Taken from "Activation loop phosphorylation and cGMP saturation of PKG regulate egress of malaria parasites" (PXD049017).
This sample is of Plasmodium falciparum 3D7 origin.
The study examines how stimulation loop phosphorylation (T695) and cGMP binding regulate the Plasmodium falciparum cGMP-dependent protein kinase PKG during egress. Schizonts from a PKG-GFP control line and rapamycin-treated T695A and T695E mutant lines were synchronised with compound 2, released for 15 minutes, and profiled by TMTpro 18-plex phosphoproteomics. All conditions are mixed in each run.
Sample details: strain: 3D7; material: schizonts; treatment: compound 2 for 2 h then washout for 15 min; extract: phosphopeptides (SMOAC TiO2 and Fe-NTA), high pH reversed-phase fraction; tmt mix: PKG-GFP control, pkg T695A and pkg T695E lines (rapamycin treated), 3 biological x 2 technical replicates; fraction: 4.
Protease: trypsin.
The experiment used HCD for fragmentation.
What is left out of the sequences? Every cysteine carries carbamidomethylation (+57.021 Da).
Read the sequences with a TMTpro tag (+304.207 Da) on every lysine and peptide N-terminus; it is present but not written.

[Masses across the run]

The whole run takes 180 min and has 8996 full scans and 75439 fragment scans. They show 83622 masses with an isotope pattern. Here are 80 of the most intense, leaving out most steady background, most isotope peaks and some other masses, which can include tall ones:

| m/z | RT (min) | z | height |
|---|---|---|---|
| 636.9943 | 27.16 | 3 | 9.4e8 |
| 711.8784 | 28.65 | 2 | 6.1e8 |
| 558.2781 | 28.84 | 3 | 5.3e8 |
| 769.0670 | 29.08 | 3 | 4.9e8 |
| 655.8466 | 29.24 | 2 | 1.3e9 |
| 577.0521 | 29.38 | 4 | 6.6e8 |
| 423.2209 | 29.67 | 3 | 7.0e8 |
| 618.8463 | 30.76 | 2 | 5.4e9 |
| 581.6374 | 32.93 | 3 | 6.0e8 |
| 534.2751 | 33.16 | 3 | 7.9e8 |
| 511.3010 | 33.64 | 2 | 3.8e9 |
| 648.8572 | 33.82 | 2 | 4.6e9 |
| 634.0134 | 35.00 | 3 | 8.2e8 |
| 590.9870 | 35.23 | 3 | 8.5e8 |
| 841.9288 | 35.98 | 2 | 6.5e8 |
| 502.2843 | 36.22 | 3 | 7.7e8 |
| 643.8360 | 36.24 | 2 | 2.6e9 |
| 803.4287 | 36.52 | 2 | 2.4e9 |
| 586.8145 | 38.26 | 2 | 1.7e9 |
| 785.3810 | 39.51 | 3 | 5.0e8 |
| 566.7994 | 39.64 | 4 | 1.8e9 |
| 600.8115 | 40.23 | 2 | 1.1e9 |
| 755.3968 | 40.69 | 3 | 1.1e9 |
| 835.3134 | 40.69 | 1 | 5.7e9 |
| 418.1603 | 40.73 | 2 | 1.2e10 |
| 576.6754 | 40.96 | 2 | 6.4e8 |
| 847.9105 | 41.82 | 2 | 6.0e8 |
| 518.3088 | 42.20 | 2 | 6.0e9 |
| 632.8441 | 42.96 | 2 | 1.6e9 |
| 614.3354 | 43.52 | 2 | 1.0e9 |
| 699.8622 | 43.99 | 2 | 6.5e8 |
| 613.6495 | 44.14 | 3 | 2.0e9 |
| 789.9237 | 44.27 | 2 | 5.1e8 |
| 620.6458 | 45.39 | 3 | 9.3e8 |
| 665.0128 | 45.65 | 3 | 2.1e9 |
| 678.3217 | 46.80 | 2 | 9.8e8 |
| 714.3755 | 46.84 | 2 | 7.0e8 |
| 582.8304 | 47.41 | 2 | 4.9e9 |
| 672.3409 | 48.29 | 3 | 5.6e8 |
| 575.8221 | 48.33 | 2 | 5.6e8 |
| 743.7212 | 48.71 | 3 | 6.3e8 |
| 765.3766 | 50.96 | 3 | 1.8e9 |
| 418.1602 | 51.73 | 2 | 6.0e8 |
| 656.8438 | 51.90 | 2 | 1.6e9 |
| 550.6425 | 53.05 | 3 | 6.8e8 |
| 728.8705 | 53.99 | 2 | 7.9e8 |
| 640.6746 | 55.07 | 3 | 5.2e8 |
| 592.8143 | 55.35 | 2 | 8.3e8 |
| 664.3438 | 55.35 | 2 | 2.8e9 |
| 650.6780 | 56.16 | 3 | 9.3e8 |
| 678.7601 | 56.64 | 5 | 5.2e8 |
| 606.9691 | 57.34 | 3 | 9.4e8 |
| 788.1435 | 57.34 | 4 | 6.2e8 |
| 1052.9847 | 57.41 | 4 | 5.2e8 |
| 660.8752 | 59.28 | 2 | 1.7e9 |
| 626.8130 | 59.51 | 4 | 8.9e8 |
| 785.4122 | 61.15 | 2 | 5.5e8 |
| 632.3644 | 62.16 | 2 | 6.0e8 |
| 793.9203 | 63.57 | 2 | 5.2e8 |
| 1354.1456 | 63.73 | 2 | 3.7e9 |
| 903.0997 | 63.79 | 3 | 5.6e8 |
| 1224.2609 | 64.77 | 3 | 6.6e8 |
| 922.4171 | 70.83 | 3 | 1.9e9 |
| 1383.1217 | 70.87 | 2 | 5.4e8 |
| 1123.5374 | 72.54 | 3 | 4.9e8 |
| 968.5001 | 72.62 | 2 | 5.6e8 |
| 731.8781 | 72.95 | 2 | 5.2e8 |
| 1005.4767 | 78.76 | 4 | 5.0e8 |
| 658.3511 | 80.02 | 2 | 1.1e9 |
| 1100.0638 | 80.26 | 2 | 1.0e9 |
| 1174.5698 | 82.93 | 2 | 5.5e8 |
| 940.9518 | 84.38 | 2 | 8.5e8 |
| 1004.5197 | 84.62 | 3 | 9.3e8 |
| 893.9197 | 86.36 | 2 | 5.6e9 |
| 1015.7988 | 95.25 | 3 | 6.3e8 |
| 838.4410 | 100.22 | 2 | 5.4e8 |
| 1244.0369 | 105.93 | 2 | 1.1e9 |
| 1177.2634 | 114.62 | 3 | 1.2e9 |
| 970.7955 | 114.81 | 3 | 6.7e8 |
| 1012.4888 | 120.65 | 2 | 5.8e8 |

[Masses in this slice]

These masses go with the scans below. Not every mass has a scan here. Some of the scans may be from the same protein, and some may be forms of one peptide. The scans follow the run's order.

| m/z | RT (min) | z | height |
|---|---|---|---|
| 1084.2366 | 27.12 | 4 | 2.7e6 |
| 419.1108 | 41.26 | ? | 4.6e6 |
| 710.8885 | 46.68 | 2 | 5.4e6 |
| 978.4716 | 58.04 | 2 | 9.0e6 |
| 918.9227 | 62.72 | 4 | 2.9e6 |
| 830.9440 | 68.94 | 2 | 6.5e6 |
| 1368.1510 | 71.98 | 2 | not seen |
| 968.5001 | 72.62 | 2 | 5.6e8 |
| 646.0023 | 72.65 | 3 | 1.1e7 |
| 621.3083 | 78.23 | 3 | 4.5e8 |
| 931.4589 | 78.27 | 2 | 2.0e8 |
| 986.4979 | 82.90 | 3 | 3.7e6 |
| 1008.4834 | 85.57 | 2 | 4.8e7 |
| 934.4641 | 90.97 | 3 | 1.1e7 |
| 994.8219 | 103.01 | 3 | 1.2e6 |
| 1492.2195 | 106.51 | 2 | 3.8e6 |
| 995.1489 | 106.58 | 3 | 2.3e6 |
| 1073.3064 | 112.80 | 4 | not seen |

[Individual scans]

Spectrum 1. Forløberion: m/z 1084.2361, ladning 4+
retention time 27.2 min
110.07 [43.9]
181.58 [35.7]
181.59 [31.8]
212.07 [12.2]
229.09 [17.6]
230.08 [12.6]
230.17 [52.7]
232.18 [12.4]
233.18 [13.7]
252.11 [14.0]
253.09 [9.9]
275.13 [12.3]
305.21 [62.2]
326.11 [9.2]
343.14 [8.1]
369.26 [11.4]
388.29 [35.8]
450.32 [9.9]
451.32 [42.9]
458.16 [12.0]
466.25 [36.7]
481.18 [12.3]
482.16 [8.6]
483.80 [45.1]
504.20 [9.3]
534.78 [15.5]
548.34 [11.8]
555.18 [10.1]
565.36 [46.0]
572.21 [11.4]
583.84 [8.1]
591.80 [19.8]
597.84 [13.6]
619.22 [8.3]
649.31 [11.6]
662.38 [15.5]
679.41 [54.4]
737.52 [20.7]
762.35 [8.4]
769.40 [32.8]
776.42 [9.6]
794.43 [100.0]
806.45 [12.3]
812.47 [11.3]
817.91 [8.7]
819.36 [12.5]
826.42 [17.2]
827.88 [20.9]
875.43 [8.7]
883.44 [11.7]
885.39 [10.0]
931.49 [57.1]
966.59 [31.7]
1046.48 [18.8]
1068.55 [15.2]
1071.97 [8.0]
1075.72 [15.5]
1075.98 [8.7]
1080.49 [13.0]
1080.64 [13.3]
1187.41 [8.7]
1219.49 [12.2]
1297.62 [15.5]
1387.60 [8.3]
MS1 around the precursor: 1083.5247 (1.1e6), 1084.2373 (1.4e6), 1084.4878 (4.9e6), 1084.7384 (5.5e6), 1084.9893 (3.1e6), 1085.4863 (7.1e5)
Interpreted peaks:
ion	m/z
y1 +K	451.32
y2 +N	565.36
y3 +N	679.41
y4 +D	794.43
y5 +H	931.49
y5++	466.25
y6 +H	1068.55
y6++	534.78
y7++ +N	591.80
y8 +D	1297.62
y8++	649.31
y11++ +NQD	827.88
y12++ +D	885.39
b1 +K	737.52
b1++	369.26
b3 +ND	966.59
b3++	483.80
b4 +N	1080.64
b5++ +N	597.84
b8++ +NND	769.40
b9++ +N	826.42
b10++ +N	883.44
y2-NH3	548.34
y3-NH3	662.38
y4-H2O	776.42
y10-NH3++	762.35
y11-NH3++	819.36
y18-NH3++	1219.49
b9-NH3++	817.91
b13-NH3++	1046.48
internal NN	229.09
internal ND	230.08
internal NH	252.11
internal HD	253.09
internal HH	275.13
internal NNN	343.14
internal NDNN	458.16
internal HDNN	481.18
internal DDNH	482.16
internal DNHH	504.20
imm H	110.07
cleaved tag	305.21
Call: KNDNNNNDNNNNDNNNNDNQDDNHHDNNK
Probability: 99%
Lower-ranked matches: none
Protein: SET domain protein, putative (PF3D7_0827800, Q8IBB0)

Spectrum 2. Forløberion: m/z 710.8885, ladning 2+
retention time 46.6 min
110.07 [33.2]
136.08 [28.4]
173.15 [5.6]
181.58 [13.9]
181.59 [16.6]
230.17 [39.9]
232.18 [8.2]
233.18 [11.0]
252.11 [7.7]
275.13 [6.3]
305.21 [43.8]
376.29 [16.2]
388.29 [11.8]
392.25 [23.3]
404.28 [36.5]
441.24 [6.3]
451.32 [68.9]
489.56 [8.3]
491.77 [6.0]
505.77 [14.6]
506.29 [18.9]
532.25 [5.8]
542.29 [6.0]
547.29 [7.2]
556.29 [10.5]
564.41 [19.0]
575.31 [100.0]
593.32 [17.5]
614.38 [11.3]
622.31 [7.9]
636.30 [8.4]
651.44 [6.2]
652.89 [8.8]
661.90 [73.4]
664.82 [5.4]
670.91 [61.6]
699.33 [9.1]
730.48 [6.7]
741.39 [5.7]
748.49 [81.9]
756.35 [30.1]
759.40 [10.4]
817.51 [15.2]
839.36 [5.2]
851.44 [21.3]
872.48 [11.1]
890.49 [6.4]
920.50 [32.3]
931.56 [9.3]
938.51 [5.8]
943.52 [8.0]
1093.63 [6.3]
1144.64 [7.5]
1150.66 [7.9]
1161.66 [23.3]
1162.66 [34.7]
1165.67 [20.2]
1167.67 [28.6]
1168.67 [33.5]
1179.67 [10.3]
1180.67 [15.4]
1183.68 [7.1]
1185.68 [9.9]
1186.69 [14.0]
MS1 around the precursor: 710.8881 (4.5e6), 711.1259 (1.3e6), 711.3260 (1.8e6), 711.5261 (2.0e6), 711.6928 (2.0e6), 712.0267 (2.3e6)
Interpreted peaks:
ion	m/z
y1 +K	451.32
y2 +L	564.41
y3 +S	651.44
y4 +P	748.49
b1 +S	392.25
b2 +N	506.29
y4-H2O	730.48
y5-H3PO4	817.51
y6-H3PO4	931.56
b3-H3PO4	575.31
b5-H3PO4	759.40
b5-H2O	839.36
b6-H3PO4	872.48
prec-H3PO4++	661.90
cleaved tag	305.21
Call: SNS(ph)PSLK
Probability: 99%
Lower-ranked matches: none
Protein: SET domain protein, putative (PF3D7_0827800, Q8IBB0)

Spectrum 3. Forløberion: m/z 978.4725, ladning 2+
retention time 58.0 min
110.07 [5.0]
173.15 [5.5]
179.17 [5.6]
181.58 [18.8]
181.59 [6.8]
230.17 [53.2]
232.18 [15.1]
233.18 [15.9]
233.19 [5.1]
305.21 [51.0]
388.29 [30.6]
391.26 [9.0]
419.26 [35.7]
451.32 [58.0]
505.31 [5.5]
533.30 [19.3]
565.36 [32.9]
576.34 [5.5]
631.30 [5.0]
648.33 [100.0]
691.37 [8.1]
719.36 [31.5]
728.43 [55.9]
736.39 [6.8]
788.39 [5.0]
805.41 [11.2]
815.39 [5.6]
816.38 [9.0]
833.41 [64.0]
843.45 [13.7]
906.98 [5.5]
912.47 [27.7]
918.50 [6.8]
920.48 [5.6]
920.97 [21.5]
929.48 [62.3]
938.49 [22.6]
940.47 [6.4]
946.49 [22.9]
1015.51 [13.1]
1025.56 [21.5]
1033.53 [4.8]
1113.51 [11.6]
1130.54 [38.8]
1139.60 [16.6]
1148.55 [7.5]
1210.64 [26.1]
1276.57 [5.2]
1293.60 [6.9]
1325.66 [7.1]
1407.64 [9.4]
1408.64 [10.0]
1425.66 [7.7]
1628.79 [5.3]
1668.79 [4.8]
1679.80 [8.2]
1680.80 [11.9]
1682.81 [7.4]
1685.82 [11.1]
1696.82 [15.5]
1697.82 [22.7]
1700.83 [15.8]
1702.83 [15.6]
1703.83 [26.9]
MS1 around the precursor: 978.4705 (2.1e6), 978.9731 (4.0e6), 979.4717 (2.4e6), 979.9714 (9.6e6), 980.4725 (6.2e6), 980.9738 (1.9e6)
Interpreted peaks:
ion	m/z
y1 +K	451.32
y2 +N	565.36
y3 +Y	728.43
y4 +D	843.45
b1 +N	419.26
b2 +N	533.30
b3 +D	648.33
b4 +A	719.36
b5 +N	833.41
b6 +I	946.49
y5-H3PO4	912.47
y6-H3PO4	1025.56
y7-H3PO4	1139.60
y8-H3PO4	1210.64
y9-H3PO4	1325.66
b3-NH3	631.30
b5-H2O	815.39
b5-NH3	816.38
b7-H3PO4	1015.51
b8-H3PO4	1130.54
b9-H3PO4	1293.60
b10-H3PO4	1407.64
a1	391.26
a2	505.31
a4	691.37
a5	805.41
a6	918.50
prec-H3PO4++	929.48
cleaved tag	305.21
b10-H3PO4 iso1	1408.64
Call: NNDANIS(ph)DYNK
Probability: 99%
Lower-ranked matches: none
Protein: SET domain protein, putative (PF3D7_0827800, Q8IBB0)

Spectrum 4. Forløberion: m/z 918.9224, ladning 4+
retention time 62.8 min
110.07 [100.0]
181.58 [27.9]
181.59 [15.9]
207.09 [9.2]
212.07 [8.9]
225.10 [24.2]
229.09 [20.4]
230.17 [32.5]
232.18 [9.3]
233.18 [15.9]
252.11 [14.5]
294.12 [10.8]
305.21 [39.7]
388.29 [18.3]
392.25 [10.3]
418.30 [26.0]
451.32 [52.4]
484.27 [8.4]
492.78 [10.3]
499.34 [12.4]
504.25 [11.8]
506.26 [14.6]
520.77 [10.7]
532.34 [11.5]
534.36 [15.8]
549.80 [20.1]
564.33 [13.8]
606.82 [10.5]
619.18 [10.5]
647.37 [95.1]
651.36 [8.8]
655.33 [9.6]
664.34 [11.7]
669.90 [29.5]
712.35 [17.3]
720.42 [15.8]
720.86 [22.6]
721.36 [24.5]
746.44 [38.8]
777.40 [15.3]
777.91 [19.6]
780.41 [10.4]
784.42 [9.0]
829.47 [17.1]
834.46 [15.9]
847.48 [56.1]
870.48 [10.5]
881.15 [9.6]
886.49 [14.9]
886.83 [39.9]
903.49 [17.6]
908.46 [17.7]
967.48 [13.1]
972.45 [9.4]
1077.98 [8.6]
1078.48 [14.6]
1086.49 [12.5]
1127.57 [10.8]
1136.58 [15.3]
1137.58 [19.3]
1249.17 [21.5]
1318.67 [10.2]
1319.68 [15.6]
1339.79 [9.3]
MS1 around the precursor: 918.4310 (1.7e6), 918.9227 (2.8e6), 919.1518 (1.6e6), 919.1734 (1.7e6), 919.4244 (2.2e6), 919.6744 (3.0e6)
Interpreted peaks:
ion	m/z
y1 +K	451.32
y4 +GEM(ox)	784.42
b1 +L	418.30
b2 +N	532.34
b3 +D	647.37
b4 +V	746.44
b5 +T	847.48
b6++ +H	492.78
b7++ +N	549.80
b8++ +N	606.82
b10++ +NN	720.86
b11++ +I	777.40
b14++ +CDD	972.45
b16++ +NN	1086.49
y2-CH4SO	534.36
y4-CH4SO	720.42
y5-CH4SO	834.46
y6-H3PO4	967.48
b5-H2O	829.47
b9-NH3++	655.33
b10-NH3++	712.35
b16-NH3++	1077.98
internal SH-H2O	207.09
internal SH	225.10
internal NN	229.09
internal HN	252.11
imm H	110.07
cleaved tag	305.21
b10++ iso1	721.36
b11++ iso1	777.91
b16-NH3++ iso1	1078.48
Call: LNDVTHNNNNICDDNNIVSHS(ph)NGEM(ox)K
Probability: 90%
Lower-ranked matches: LNDVTHNNNNICDDNNIVS(ph)HSNGEM(ox)K (5%)
Protein: SET domain protein, putative (PF3D7_0827800, Q8IBB0)

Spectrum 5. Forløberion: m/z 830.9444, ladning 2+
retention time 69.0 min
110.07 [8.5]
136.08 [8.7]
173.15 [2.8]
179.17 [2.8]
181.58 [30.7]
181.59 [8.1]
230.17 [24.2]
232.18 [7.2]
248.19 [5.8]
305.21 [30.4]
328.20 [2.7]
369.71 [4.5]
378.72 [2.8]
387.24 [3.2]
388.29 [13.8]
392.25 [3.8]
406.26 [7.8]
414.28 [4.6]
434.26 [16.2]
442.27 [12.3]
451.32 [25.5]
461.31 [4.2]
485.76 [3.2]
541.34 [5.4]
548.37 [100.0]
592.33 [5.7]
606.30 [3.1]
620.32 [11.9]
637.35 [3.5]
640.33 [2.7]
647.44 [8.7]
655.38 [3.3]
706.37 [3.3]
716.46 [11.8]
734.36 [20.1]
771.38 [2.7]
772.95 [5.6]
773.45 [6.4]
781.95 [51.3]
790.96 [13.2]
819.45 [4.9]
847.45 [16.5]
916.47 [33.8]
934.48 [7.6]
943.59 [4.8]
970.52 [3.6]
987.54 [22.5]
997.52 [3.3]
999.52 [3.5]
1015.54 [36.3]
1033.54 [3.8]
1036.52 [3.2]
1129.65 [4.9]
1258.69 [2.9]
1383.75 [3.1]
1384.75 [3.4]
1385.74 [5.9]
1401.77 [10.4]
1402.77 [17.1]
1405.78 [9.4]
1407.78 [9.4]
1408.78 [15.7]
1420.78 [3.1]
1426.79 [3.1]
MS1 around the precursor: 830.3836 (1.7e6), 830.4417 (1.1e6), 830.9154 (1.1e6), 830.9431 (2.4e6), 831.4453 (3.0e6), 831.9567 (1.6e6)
Interpreted peaks:
ion	m/z
y1 +K	451.32
y2 +P	548.37
y3 +V	647.44
b1 +E	434.26
b3 +GE	620.32
b4 +N	734.36
b5 +L	847.45
y4-H3PO4	716.46
y6-H3PO4	943.59
y8-H3PO4	1129.65
b6-H3PO4	916.47
b7-H3PO4	1015.54
a1	406.26
a3	592.33
a4	706.37
a5	819.45
prec-H3PO4++	781.95
cleaved tag	305.21
Call: EGENLS(ph)VPK
Probability: 99%
Lower-ranked matches: none
Protein: SET domain protein, putative (PF3D7_0827800, Q8IBB0)

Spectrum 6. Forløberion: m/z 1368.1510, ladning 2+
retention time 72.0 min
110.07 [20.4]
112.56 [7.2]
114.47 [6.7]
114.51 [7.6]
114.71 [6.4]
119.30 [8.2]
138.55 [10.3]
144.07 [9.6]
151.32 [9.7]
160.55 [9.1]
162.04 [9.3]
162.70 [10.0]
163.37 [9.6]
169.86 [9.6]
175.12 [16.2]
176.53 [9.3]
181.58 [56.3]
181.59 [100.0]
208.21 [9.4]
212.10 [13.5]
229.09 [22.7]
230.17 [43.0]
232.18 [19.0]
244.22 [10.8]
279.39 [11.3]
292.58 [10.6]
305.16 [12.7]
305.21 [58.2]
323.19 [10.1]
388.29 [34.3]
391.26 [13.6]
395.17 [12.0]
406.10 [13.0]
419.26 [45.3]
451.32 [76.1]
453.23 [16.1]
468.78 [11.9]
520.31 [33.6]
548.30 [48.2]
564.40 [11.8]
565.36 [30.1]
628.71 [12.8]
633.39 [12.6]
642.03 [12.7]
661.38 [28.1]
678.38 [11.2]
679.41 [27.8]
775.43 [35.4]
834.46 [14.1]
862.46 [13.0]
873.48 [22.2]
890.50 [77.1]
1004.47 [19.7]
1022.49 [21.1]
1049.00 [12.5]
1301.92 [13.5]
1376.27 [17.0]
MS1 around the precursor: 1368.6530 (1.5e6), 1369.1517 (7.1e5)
Interpreted peaks:
ion	m/z
y1 +K	451.32
y2 +N	565.36
y3 +N	679.41
y5 +PN	890.50
b1 +N	419.26
b2 +E	548.30
b3 +L	661.38
b4 +N	775.43
b5 +S	862.46
b6 +C	1022.49
y5-NH3	873.48
b6-H2O	1004.47
a1	391.26
a2	520.31
a3	633.39
a5	834.46
internal PN	212.10
internal NN	229.09
cleaved tag	305.21
Call: NELNSCIS(ph)NISNDPNNNK
Probability: 65%
Lower-ranked matches: NELNSCISNIS(ph)NDPNNNK (30%)
Protein: SET domain protein, putative (PF3D7_0827800, Q8IBB0)

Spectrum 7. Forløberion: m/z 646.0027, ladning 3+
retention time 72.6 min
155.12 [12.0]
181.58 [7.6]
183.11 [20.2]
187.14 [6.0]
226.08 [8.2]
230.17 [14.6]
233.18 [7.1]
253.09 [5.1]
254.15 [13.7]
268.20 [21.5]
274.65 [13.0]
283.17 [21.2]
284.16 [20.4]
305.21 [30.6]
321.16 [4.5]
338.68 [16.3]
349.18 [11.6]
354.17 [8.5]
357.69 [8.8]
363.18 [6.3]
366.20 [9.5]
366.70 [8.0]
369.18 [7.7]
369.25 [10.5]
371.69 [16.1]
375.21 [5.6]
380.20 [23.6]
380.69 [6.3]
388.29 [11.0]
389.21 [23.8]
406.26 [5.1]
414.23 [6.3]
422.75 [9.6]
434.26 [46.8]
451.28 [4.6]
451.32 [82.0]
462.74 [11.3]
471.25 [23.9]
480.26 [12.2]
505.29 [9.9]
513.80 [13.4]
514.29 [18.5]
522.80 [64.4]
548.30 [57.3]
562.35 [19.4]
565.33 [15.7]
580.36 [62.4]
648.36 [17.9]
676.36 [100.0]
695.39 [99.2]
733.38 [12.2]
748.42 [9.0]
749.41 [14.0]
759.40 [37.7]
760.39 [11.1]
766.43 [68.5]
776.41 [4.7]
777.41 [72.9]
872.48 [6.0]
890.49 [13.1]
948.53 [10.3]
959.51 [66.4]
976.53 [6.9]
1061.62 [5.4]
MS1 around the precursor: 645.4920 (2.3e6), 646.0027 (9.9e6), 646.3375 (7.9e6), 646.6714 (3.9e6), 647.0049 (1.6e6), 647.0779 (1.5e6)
Interpreted peaks:
ion	m/z
y1 +K	451.32
y2 +E	580.36
y3 +D	695.39
y4 +A	766.43
b1 +E	434.26
b2 +N	548.30
b3 +Q	676.36
b4 +T	777.41
b5 +I	890.49
y2-H2O	562.35
y4-H2O	748.42
y6-H3PO4	948.53
y7-H3PO4	1061.62
b4-H2O	759.40
b4-NH3	760.39
b5-H2O	872.48
b6-H3PO4	959.51
a1	406.26
a3	648.36
a4	749.41
cleaved tag	305.21
Call: ENQTIS(ph)LADEK
Probability: 99%
Lower-ranked matches: none
Protein: Inner membrane complex protein 1g, putative (PF3D7_0525800, Q8I3K7)

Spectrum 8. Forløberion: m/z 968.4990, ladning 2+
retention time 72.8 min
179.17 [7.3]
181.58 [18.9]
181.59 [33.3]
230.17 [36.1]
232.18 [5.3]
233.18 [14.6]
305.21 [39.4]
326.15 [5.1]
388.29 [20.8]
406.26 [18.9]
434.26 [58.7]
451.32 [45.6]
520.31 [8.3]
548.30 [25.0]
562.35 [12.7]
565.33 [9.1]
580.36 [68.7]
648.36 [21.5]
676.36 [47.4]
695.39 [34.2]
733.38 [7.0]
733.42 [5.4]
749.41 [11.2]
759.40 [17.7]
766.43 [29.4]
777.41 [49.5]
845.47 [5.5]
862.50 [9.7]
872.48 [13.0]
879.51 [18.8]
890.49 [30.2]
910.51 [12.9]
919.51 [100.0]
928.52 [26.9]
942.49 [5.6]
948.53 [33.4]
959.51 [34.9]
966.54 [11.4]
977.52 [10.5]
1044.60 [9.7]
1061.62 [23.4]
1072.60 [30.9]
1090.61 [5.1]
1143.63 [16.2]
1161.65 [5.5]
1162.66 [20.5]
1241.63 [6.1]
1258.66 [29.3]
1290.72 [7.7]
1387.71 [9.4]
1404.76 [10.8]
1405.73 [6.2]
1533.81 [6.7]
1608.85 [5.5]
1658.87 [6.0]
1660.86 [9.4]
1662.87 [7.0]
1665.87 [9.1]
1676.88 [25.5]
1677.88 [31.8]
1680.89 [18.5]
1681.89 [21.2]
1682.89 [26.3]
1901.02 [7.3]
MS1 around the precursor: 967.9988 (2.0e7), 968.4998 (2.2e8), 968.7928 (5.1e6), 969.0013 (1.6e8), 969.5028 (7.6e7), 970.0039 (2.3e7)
The same neutral mass as scan 7, at another charge and at about the same time. The peaks in common include scan 7's b2, b3, b4, b5, y1, y2, y3 and y4.
Interpreted peaks:
ion	m/z
y1 +K	451.32
y2 +E	580.36
y3 +D	695.39
y4 +A	766.43
y5 +L	879.51
b1 +E	434.26
b2 +N	548.30
b3 +Q	676.36
b4 +T	777.41
b5 +I	890.49
y2-H2O	562.35
y6-H3PO4	948.53
y7-H3PO4	1061.62
y8-H3PO4	1162.66
y9-H3PO4	1290.72
y10-H3PO4	1404.76
b4-H2O	759.40
b5-H2O	872.48
b7-H3PO4	1072.60
b8-H3PO4	1143.63
b9-H3PO4	1258.66
b10-H3PO4	1387.71
a1	406.26
a2	520.31
a3	648.36
a4	749.41
a5	862.50
prec-H3PO4++	919.51
cleaved tag	305.21
Call: ENQTIS(ph)LADEK
Probability: 99%
Lower-ranked matches: none
Protein: Inner membrane complex protein 1g, putative (PF3D7_0525800, Q8I3K7)

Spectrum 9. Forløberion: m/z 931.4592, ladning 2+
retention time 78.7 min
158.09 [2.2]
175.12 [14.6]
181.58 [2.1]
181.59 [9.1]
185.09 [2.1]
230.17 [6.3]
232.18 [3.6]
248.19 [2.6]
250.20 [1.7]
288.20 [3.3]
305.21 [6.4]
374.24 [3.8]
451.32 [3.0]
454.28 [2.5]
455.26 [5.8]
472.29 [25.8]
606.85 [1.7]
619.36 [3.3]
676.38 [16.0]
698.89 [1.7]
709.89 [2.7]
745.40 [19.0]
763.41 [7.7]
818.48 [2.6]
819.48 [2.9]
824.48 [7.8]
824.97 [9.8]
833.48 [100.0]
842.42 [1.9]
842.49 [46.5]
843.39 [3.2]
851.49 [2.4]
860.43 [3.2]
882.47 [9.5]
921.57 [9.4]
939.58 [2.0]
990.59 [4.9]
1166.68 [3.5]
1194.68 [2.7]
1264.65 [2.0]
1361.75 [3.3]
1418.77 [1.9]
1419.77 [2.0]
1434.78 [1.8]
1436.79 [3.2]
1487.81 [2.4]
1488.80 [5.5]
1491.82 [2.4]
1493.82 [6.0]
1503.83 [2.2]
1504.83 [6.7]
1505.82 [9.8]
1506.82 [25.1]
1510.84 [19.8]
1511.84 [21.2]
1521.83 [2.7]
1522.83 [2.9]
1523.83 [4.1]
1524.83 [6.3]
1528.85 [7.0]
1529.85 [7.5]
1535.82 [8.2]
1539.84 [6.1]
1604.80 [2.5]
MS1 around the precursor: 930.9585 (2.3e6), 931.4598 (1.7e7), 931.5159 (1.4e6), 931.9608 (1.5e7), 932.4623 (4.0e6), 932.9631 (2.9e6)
Interpreted peaks:
ion	m/z
y1 +R	175.12
y2 +I	288.20
y4 +PS	472.29
y5 +F	619.36
y6 +G	676.38
y1-NH3	158.09
y4-H2O	454.28
y4-NH3	455.26
y7-H3PO4	745.40
y8-H3PO4	860.43
b3-H3PO4	921.57
prec-H3PO4++	882.47
cleaved tag	305.21
Call: S(ph)KDS(ph)GFPSIR
Probability: 99%
Lower-ranked matches: none
Protein: Inner membrane complex protein 1g, putative (PF3D7_0525800, Q8I3K7)

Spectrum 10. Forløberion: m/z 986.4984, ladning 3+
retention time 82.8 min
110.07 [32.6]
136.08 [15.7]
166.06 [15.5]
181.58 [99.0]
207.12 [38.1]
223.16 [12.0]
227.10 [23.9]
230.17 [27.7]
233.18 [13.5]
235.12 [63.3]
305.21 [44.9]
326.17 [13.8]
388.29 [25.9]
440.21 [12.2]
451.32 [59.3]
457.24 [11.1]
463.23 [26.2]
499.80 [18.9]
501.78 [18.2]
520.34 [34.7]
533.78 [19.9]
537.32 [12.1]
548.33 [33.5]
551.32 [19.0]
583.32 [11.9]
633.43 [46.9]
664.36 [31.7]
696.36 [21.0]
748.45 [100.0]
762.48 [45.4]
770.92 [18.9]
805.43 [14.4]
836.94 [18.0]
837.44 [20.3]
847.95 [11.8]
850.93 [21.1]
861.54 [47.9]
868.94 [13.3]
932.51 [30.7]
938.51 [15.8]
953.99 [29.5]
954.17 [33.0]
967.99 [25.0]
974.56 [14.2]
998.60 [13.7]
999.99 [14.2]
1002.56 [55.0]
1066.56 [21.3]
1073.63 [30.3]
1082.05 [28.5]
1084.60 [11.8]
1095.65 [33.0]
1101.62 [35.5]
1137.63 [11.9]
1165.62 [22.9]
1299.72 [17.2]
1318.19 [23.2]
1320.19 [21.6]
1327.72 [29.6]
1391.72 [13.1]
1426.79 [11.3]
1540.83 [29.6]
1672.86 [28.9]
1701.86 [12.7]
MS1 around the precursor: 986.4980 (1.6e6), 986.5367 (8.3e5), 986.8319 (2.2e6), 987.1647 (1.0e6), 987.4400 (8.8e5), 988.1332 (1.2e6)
Interpreted peaks:
ion	m/z
y1 +K	451.32
b6	1066.56
b6++	533.78
b7 +V	1165.62
b7++	583.32
b9 +PE	1391.72
b9++	696.36
b14++	999.99
y2-H3PO4	520.34
y3-H3PO4	633.43
y4-H3PO4	748.45
y5-H3PO4	861.54
y6-H3PO4	998.60
y6-H3PO4++	499.80
y7-H3PO4	1095.65
y7-H3PO4++	548.33
y12-H3PO4++	847.95
b6-CH4SO	1002.56
b7-CH4SO	1101.62
b9-CH4SO	1327.72
b10-CH4SO	1426.79
b11-CH4SO	1540.83
a7	1137.63
internal EVP	326.17
internal PEVN	440.21
internal PHID	463.23
imm H	110.07
cleaved tag	305.21
Call: RESIM(ox)EVPEVNCPHIDIS(ph)K
Probability: 99%
Lower-ranked matches: none
Protein: Inner membrane complex protein 1g, putative (PF3D7_0525800, Q8I3K7)

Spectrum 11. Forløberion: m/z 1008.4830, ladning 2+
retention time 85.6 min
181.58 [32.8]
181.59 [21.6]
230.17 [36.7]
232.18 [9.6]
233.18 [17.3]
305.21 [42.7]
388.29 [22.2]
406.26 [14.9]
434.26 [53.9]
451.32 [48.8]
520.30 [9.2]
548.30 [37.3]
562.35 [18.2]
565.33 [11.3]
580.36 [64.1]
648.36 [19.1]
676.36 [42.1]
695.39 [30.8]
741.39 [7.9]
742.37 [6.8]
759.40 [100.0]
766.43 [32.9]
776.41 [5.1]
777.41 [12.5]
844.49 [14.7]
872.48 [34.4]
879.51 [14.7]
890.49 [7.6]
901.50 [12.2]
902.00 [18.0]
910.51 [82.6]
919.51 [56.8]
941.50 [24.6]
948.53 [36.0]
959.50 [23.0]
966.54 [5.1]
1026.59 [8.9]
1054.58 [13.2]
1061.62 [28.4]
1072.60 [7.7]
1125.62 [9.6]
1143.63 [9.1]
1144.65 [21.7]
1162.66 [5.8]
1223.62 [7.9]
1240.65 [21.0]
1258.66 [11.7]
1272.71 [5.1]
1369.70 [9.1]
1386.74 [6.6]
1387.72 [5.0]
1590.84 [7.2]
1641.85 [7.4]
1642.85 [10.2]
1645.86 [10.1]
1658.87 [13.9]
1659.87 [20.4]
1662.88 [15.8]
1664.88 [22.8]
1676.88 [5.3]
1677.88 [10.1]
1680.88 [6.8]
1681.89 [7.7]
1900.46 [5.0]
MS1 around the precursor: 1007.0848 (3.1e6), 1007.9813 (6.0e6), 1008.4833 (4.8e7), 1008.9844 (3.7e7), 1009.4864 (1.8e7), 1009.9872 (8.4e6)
Against scan 7, this peptide measures about 79.97 Da heavier. The peaks in common include that scan's b1, b2, b3, y1, y2, y3 and y4.
Interpreted peaks:
ion	m/z
y1 +K	451.32
y2 +E	580.36
y3 +D	695.39
y4 +A	766.43
y5 +L	879.51
b1 +E	434.26
b2 +N	548.30
b3 +Q	676.36
y2-H2O	562.35
y6-H3PO4	948.53
y7-H3PO4	1061.62
b4-H3PO4	759.40
b5-H3PO4	872.48
a1	406.26
a2	520.30
a3	648.36
prec-H3PO4++	959.50
cleaved tag	305.21
Call: ENQT(ph)IS(ph)LADEK
Probability: 99%
Lower-ranked matches: none
Protein: Inner membrane complex protein 1g, putative (PF3D7_0525800, Q8I3K7)

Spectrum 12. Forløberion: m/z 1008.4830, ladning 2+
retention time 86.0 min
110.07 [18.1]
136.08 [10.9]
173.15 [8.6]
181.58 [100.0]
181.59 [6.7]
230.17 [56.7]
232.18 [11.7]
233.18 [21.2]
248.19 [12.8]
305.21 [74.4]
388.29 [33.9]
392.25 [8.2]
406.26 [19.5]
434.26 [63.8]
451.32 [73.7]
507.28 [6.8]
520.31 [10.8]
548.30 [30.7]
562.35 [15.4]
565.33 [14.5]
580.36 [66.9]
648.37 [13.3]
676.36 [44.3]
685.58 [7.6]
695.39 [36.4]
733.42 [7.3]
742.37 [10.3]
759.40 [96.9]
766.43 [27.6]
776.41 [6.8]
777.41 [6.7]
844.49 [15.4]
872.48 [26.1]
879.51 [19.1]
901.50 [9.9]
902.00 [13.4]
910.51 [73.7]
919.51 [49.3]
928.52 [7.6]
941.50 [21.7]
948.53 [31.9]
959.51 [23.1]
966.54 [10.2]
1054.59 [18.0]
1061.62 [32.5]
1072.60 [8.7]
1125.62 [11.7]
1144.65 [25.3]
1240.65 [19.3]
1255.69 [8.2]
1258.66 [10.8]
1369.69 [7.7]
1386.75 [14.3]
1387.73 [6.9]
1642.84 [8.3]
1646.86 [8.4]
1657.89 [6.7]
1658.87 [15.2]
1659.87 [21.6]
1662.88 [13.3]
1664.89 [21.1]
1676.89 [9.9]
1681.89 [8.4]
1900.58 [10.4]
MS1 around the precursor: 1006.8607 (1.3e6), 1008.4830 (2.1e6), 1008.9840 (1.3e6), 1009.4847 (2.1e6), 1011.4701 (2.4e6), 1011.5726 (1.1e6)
Same precursor as scan 11 and at about the same time. Recurring here: that scan's b1, b2, b3, y1, y2, y3, y4 and y5.
Interpreted peaks:
ion	m/z
y1 +K	451.32
y2 +E	580.36
y3 +D	695.39
y4 +A	766.43
y5 +L	879.51
b1 +E	434.26
b2 +N	548.30
b3 +Q	676.36
y2-H2O	562.35
y6-H3PO4	948.53
y7-H3PO4	1061.62
b4-H3PO4	759.40
b5-H3PO4	872.48
a1	406.26
a2	520.31
a3	648.37
cleaved tag	305.21
Call: ENQT(ph)IS(ph)LADEK
Probability: 99%
Lower-ranked matches: none
Protein: Inner membrane complex protein 1g, putative (PF3D7_0525800, Q8I3K7)

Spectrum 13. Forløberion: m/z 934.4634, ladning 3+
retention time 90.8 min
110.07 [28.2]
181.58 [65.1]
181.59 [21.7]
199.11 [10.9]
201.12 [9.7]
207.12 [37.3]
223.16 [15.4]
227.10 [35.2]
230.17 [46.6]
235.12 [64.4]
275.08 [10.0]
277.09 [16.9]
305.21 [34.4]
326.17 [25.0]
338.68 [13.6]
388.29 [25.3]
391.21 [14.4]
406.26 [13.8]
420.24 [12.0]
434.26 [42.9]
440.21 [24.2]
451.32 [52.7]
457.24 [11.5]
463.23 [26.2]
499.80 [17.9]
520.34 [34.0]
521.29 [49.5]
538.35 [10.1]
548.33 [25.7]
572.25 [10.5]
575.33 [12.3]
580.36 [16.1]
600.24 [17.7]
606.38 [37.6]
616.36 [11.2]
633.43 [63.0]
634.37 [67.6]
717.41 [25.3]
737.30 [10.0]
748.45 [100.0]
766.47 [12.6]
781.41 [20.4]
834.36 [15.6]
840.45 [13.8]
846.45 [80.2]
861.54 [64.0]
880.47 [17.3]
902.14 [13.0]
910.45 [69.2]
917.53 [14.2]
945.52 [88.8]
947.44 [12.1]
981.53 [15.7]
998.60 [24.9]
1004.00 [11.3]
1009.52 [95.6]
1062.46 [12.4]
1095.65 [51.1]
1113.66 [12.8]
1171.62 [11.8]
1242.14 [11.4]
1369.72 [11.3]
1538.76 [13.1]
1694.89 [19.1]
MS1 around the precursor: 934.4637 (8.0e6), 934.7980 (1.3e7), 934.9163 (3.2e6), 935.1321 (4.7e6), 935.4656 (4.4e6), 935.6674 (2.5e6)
Against scan 10, this peptide measures about 156.11 Da lighter. The peaks in common include scan 10's y1. Shifted by that mass: that scan's b6 to 910.45 (b5 here), b7 to 1009.52 (b6 here).
Interpreted peaks:
ion	m/z
y1 +K	451.32
b1 +E	434.26
b2 +S	521.29
b3 +I	634.37
b4 +M(ox)	781.41
b5 +E	910.45
b6 +V	1009.52
y2-H3PO4	520.34
y3-H3PO4	633.43
y4-H3PO4	748.45
y5-H3PO4	861.54
y6-H3PO4	998.60
y6-H3PO4++	499.80
y7-H3PO4	1095.65
y7-H3PO4++	548.33
y9-H3PO4	1369.72
y12-H3PO4	1694.89
b3-H2O	616.36
b4-CH4SO	717.41
b5-CH4SO	846.45
b6-CH4SO	945.52
b8-CH4SO	1171.62
a1	406.26
a3	606.38
a6	981.53
internal PE-CO	199.11
internal SI	201.12
internal PH-CO	207.12
internal PE	227.10
internal PH	235.12
internal NC	275.08
internal M(ox)E	277.09
internal EVP	326.17
internal PEVN	440.21
internal PHID	463.23
internal PEVNC	600.24
imm H	110.07
cleaved tag	305.21
Call: ESIM(ox)EVPEVNCPHIDIS(ph)K
Probability: 99%
Lower-ranked matches: none
Protein: Inner membrane complex protein 1g, putative (PF3D7_0525800, Q8I3K7)

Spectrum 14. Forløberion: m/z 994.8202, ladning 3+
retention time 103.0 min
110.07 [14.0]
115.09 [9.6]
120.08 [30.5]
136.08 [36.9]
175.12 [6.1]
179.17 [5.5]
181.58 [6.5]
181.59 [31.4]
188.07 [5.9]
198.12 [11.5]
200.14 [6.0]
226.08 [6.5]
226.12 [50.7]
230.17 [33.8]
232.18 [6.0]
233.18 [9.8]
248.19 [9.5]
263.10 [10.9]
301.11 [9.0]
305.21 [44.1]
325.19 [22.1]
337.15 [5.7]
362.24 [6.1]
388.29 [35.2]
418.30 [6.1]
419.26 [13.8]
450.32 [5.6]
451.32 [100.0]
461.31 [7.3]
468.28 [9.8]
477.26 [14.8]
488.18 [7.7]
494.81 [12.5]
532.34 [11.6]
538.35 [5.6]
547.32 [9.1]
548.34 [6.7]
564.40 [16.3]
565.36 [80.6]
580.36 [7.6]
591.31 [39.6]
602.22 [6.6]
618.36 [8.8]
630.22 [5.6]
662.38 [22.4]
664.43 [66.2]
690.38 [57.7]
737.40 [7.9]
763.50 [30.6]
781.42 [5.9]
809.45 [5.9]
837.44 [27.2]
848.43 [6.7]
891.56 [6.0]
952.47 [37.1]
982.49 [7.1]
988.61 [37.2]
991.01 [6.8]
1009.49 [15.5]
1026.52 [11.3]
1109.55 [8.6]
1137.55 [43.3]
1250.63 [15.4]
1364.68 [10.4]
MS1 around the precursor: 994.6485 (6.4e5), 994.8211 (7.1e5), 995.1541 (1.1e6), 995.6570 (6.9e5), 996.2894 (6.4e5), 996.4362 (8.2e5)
Interpreted peaks:
ion	m/z
y1 +K	451.32
y2 +N	565.36
y3 +V	664.43
y4 +V	763.50
y5 +Q	891.56
y6 +P	988.61
y6++	494.81
b1 +G	362.24
b2 +D	477.26
b3 +N	591.31
b4 +V	690.38
b5 +F	837.44
b6 +D	952.47
b7 +G	1009.49
b8 +Q	1137.55
b9 +I	1250.63
b10 +N	1364.68
y2-NH3	548.34
a4	662.38
a5	809.45
a8	1109.55
internal PQ-CO	198.12
internal PQ	226.12
internal FD	263.10
internal DGQ	301.11
internal PQV	325.19
imm F	120.08
imm Y	136.08
cleaved tag	305.21
Call: GDNVFDGQINGNES(ph)YPQVVNK
Probability: 85%
Lower-ranked matches: GDNVFDGQINGNESY(ph)PQVVNK (10%)
Protein: Inner membrane complex protein 1g, putative (PF3D7_0525800, Q8I3K7)

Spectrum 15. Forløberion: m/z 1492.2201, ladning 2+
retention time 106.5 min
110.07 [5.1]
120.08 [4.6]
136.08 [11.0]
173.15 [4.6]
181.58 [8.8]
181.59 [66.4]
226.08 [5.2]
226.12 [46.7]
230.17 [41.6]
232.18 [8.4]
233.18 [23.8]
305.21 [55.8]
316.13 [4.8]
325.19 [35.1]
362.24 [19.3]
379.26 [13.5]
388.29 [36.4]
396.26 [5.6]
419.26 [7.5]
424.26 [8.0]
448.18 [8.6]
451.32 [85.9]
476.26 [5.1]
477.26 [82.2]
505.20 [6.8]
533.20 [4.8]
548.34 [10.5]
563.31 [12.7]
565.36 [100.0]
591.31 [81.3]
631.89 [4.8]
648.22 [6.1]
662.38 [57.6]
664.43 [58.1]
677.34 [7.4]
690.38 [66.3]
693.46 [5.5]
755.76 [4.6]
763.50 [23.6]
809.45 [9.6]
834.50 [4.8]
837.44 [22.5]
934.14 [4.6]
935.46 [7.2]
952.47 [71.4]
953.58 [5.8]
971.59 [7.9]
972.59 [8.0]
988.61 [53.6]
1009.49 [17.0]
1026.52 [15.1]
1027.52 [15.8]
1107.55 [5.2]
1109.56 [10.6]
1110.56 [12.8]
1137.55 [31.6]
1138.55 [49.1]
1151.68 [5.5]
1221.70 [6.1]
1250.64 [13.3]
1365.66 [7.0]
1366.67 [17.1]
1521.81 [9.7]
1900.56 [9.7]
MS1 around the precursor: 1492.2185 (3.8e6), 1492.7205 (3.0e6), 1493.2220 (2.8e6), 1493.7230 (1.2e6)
Compared with scan 14, this peptide measures about 0.99 Da heavier. The peaks in common include that scan's b7, b8, b9, y1, y2, y3, y4 and y6. Moved by the same mass: that scan's b10 to 1365.66.
Interpreted peaks:
ion	m/z
y1 +K	451.32
y2 +N	565.36
y3 +V	664.43
y4 +V	763.50
y6 +PQ	988.61
y7 +Y	1151.68
b1 +G	362.24
b2 +D	477.26
b3 +N	591.31
b4 +V	690.38
b5 +F	837.44
b6 +D	952.47
b7 +G	1009.49
b8 +Q	1137.55
b9 +I	1250.64
b10 +N(deam)	1365.66
y2-NH3	548.34
y6-NH3	971.59
a3	563.31
a4	662.38
a5	809.45
a8	1109.56
internal PQ	226.12
internal PQV	325.19
internal PQVV	424.26
internal FDGQ	448.18
imm F	120.08
imm Y	136.08
cleaved tag	305.21
y6-NH3 iso1	972.59
a8 iso1	1110.56
Call: GDNVFDGQIN(deam)GNES(ph)YPQVVNK
Probability: 85%
Lower-ranked matches: GDNVFDGQINGN(deam)ES(ph)YPQVVNK (5%)
Protein: Inner membrane complex protein 1g, putative (PF3D7_0525800, Q8I3K7)

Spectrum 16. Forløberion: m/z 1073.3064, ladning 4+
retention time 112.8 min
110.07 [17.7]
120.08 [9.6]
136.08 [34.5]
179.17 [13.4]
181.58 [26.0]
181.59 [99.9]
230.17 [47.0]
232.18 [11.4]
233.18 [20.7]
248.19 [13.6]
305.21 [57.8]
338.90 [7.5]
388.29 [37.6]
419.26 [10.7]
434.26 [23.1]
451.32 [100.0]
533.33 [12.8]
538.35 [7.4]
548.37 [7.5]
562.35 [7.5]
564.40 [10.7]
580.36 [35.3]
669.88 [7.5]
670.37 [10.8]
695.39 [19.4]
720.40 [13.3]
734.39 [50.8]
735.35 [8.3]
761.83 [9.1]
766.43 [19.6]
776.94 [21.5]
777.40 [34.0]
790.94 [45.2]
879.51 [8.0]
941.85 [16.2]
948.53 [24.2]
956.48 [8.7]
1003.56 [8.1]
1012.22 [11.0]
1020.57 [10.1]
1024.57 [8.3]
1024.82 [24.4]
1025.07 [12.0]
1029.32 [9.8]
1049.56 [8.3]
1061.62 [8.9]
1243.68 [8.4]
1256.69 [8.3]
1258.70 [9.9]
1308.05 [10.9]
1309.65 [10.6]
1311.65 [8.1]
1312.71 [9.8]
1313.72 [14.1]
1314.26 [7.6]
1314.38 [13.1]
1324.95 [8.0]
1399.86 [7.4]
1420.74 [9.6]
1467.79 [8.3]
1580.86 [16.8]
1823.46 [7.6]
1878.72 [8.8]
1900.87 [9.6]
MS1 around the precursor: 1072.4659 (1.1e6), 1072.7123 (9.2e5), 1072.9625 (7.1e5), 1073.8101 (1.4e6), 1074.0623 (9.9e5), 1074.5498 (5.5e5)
Compared with scan 11, the neutral mass is about 2274.25 Da heavier. Shared peaks include that scan's b1, y1, y2, y3, y4 and y5.
Interpreted peaks:
ion	m/z
y1 +K	451.32
y2 +E	580.36
y3 +D	695.39
y4 +A	766.43
y5 +L	879.51
b1 +E	434.26
b2 +V	533.33
b4 +ED	777.40
b6++ +KE	669.88
b7 +E	1467.79
b7++	734.39
b8 +I	1580.86
b8++	790.94
y2-H2O	562.35
y6-H3PO4	948.53
y7-H3PO4	1061.62
cleaved tag	305.21
b6++ iso1	670.37
Call: EVEDKEEIPINELKENQT(ph)IS(ph)LADEK
Probability: 99%
Lower-ranked matches: none
Protein: Inner membrane complex protein 1g, putative (PF3D7_0525800, Q8I3K7)

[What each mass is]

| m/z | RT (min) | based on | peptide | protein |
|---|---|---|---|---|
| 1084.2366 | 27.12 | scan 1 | KNDNNNNDNNNNDNNNNDNQDDNHHDNNK | SET domain protein, putative (Q8IBB0) |
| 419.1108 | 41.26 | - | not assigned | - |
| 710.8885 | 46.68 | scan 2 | SNS(ph)PSLK | SET domain protein, putative (Q8IBB0) |
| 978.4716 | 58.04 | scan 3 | NNDANIS(ph)DYNK | SET domain protein, putative (Q8IBB0) |
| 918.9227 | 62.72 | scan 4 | LNDVTHNNNNICDDNNIVSHS(ph)NGEM(ox)K (site uncertain) | SET domain protein, putative (Q8IBB0) |
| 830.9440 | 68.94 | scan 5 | EGENLS(ph)VPK | SET domain protein, putative (Q8IBB0) |
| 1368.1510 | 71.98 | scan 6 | NELNSCIS(ph)NISNDPNNNK (site uncertain) | SET domain protein, putative (Q8IBB0) |
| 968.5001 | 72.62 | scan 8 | ENQTIS(ph)LADEK | Inner membrane complex protein 1g, putative (Q8I3K7) |
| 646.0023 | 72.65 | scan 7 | ENQTIS(ph)LADEK | Inner membrane complex protein 1g, putative (Q8I3K7) |
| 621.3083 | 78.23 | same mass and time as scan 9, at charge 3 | S(ph)KDS(ph)GFPSIR | Inner membrane complex protein 1g, putative (Q8I3K7) |
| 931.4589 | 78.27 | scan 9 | S(ph)KDS(ph)GFPSIR | Inner membrane complex protein 1g, putative (Q8I3K7) |
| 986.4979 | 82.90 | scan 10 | RESIM(ox)EVPEVNCPHIDIS(ph)K | Inner membrane complex protein 1g, putative (Q8I3K7) |
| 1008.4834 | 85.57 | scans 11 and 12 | ENQT(ph)IS(ph)LADEK | Inner membrane complex protein 1g, putative (Q8I3K7) |
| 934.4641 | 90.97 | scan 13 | ESIM(ox)EVPEVNCPHIDIS(ph)K | Inner membrane complex protein 1g, putative (Q8I3K7) |
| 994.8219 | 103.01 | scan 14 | GDNVFDGQINGNES(ph)YPQVVNK (site uncertain) | Inner membrane complex protein 1g, putative (Q8I3K7) |
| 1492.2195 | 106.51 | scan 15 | GDNVFDGQIN(deam)GNES(ph)YPQVVNK | Inner membrane complex protein 1g, putative (Q8I3K7) |
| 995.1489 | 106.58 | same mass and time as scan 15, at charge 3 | GDNVFDGQIN(deam)GNES(ph)YPQVVNK | Inner membrane complex protein 1g, putative (Q8I3K7) |
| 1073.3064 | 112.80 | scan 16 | EVEDKEEIPINELKENQT(ph)IS(ph)LADEK | Inner membrane complex protein 1g, putative (Q8I3K7) |

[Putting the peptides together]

- Scans 1, 2, 3, 4, 5 and 6: 6 peptides of SET domain protein, putative (PF3D7_0827800, Q8IBB0). These scans cover residues 85-91, 295-305, 368-376, 746-771, 1010-1027 and 1126-1154 of its 2399 residues.
- Scans 7, 8, 9, 10, 11, 12, 13, 14, 15 and 16: 6 peptides of Inner membrane complex protein 1g, putative (PF3D7_0525800, Q8I3K7). These scans cover residues 13-33, 153-196 and 274-283 of its 300 residues.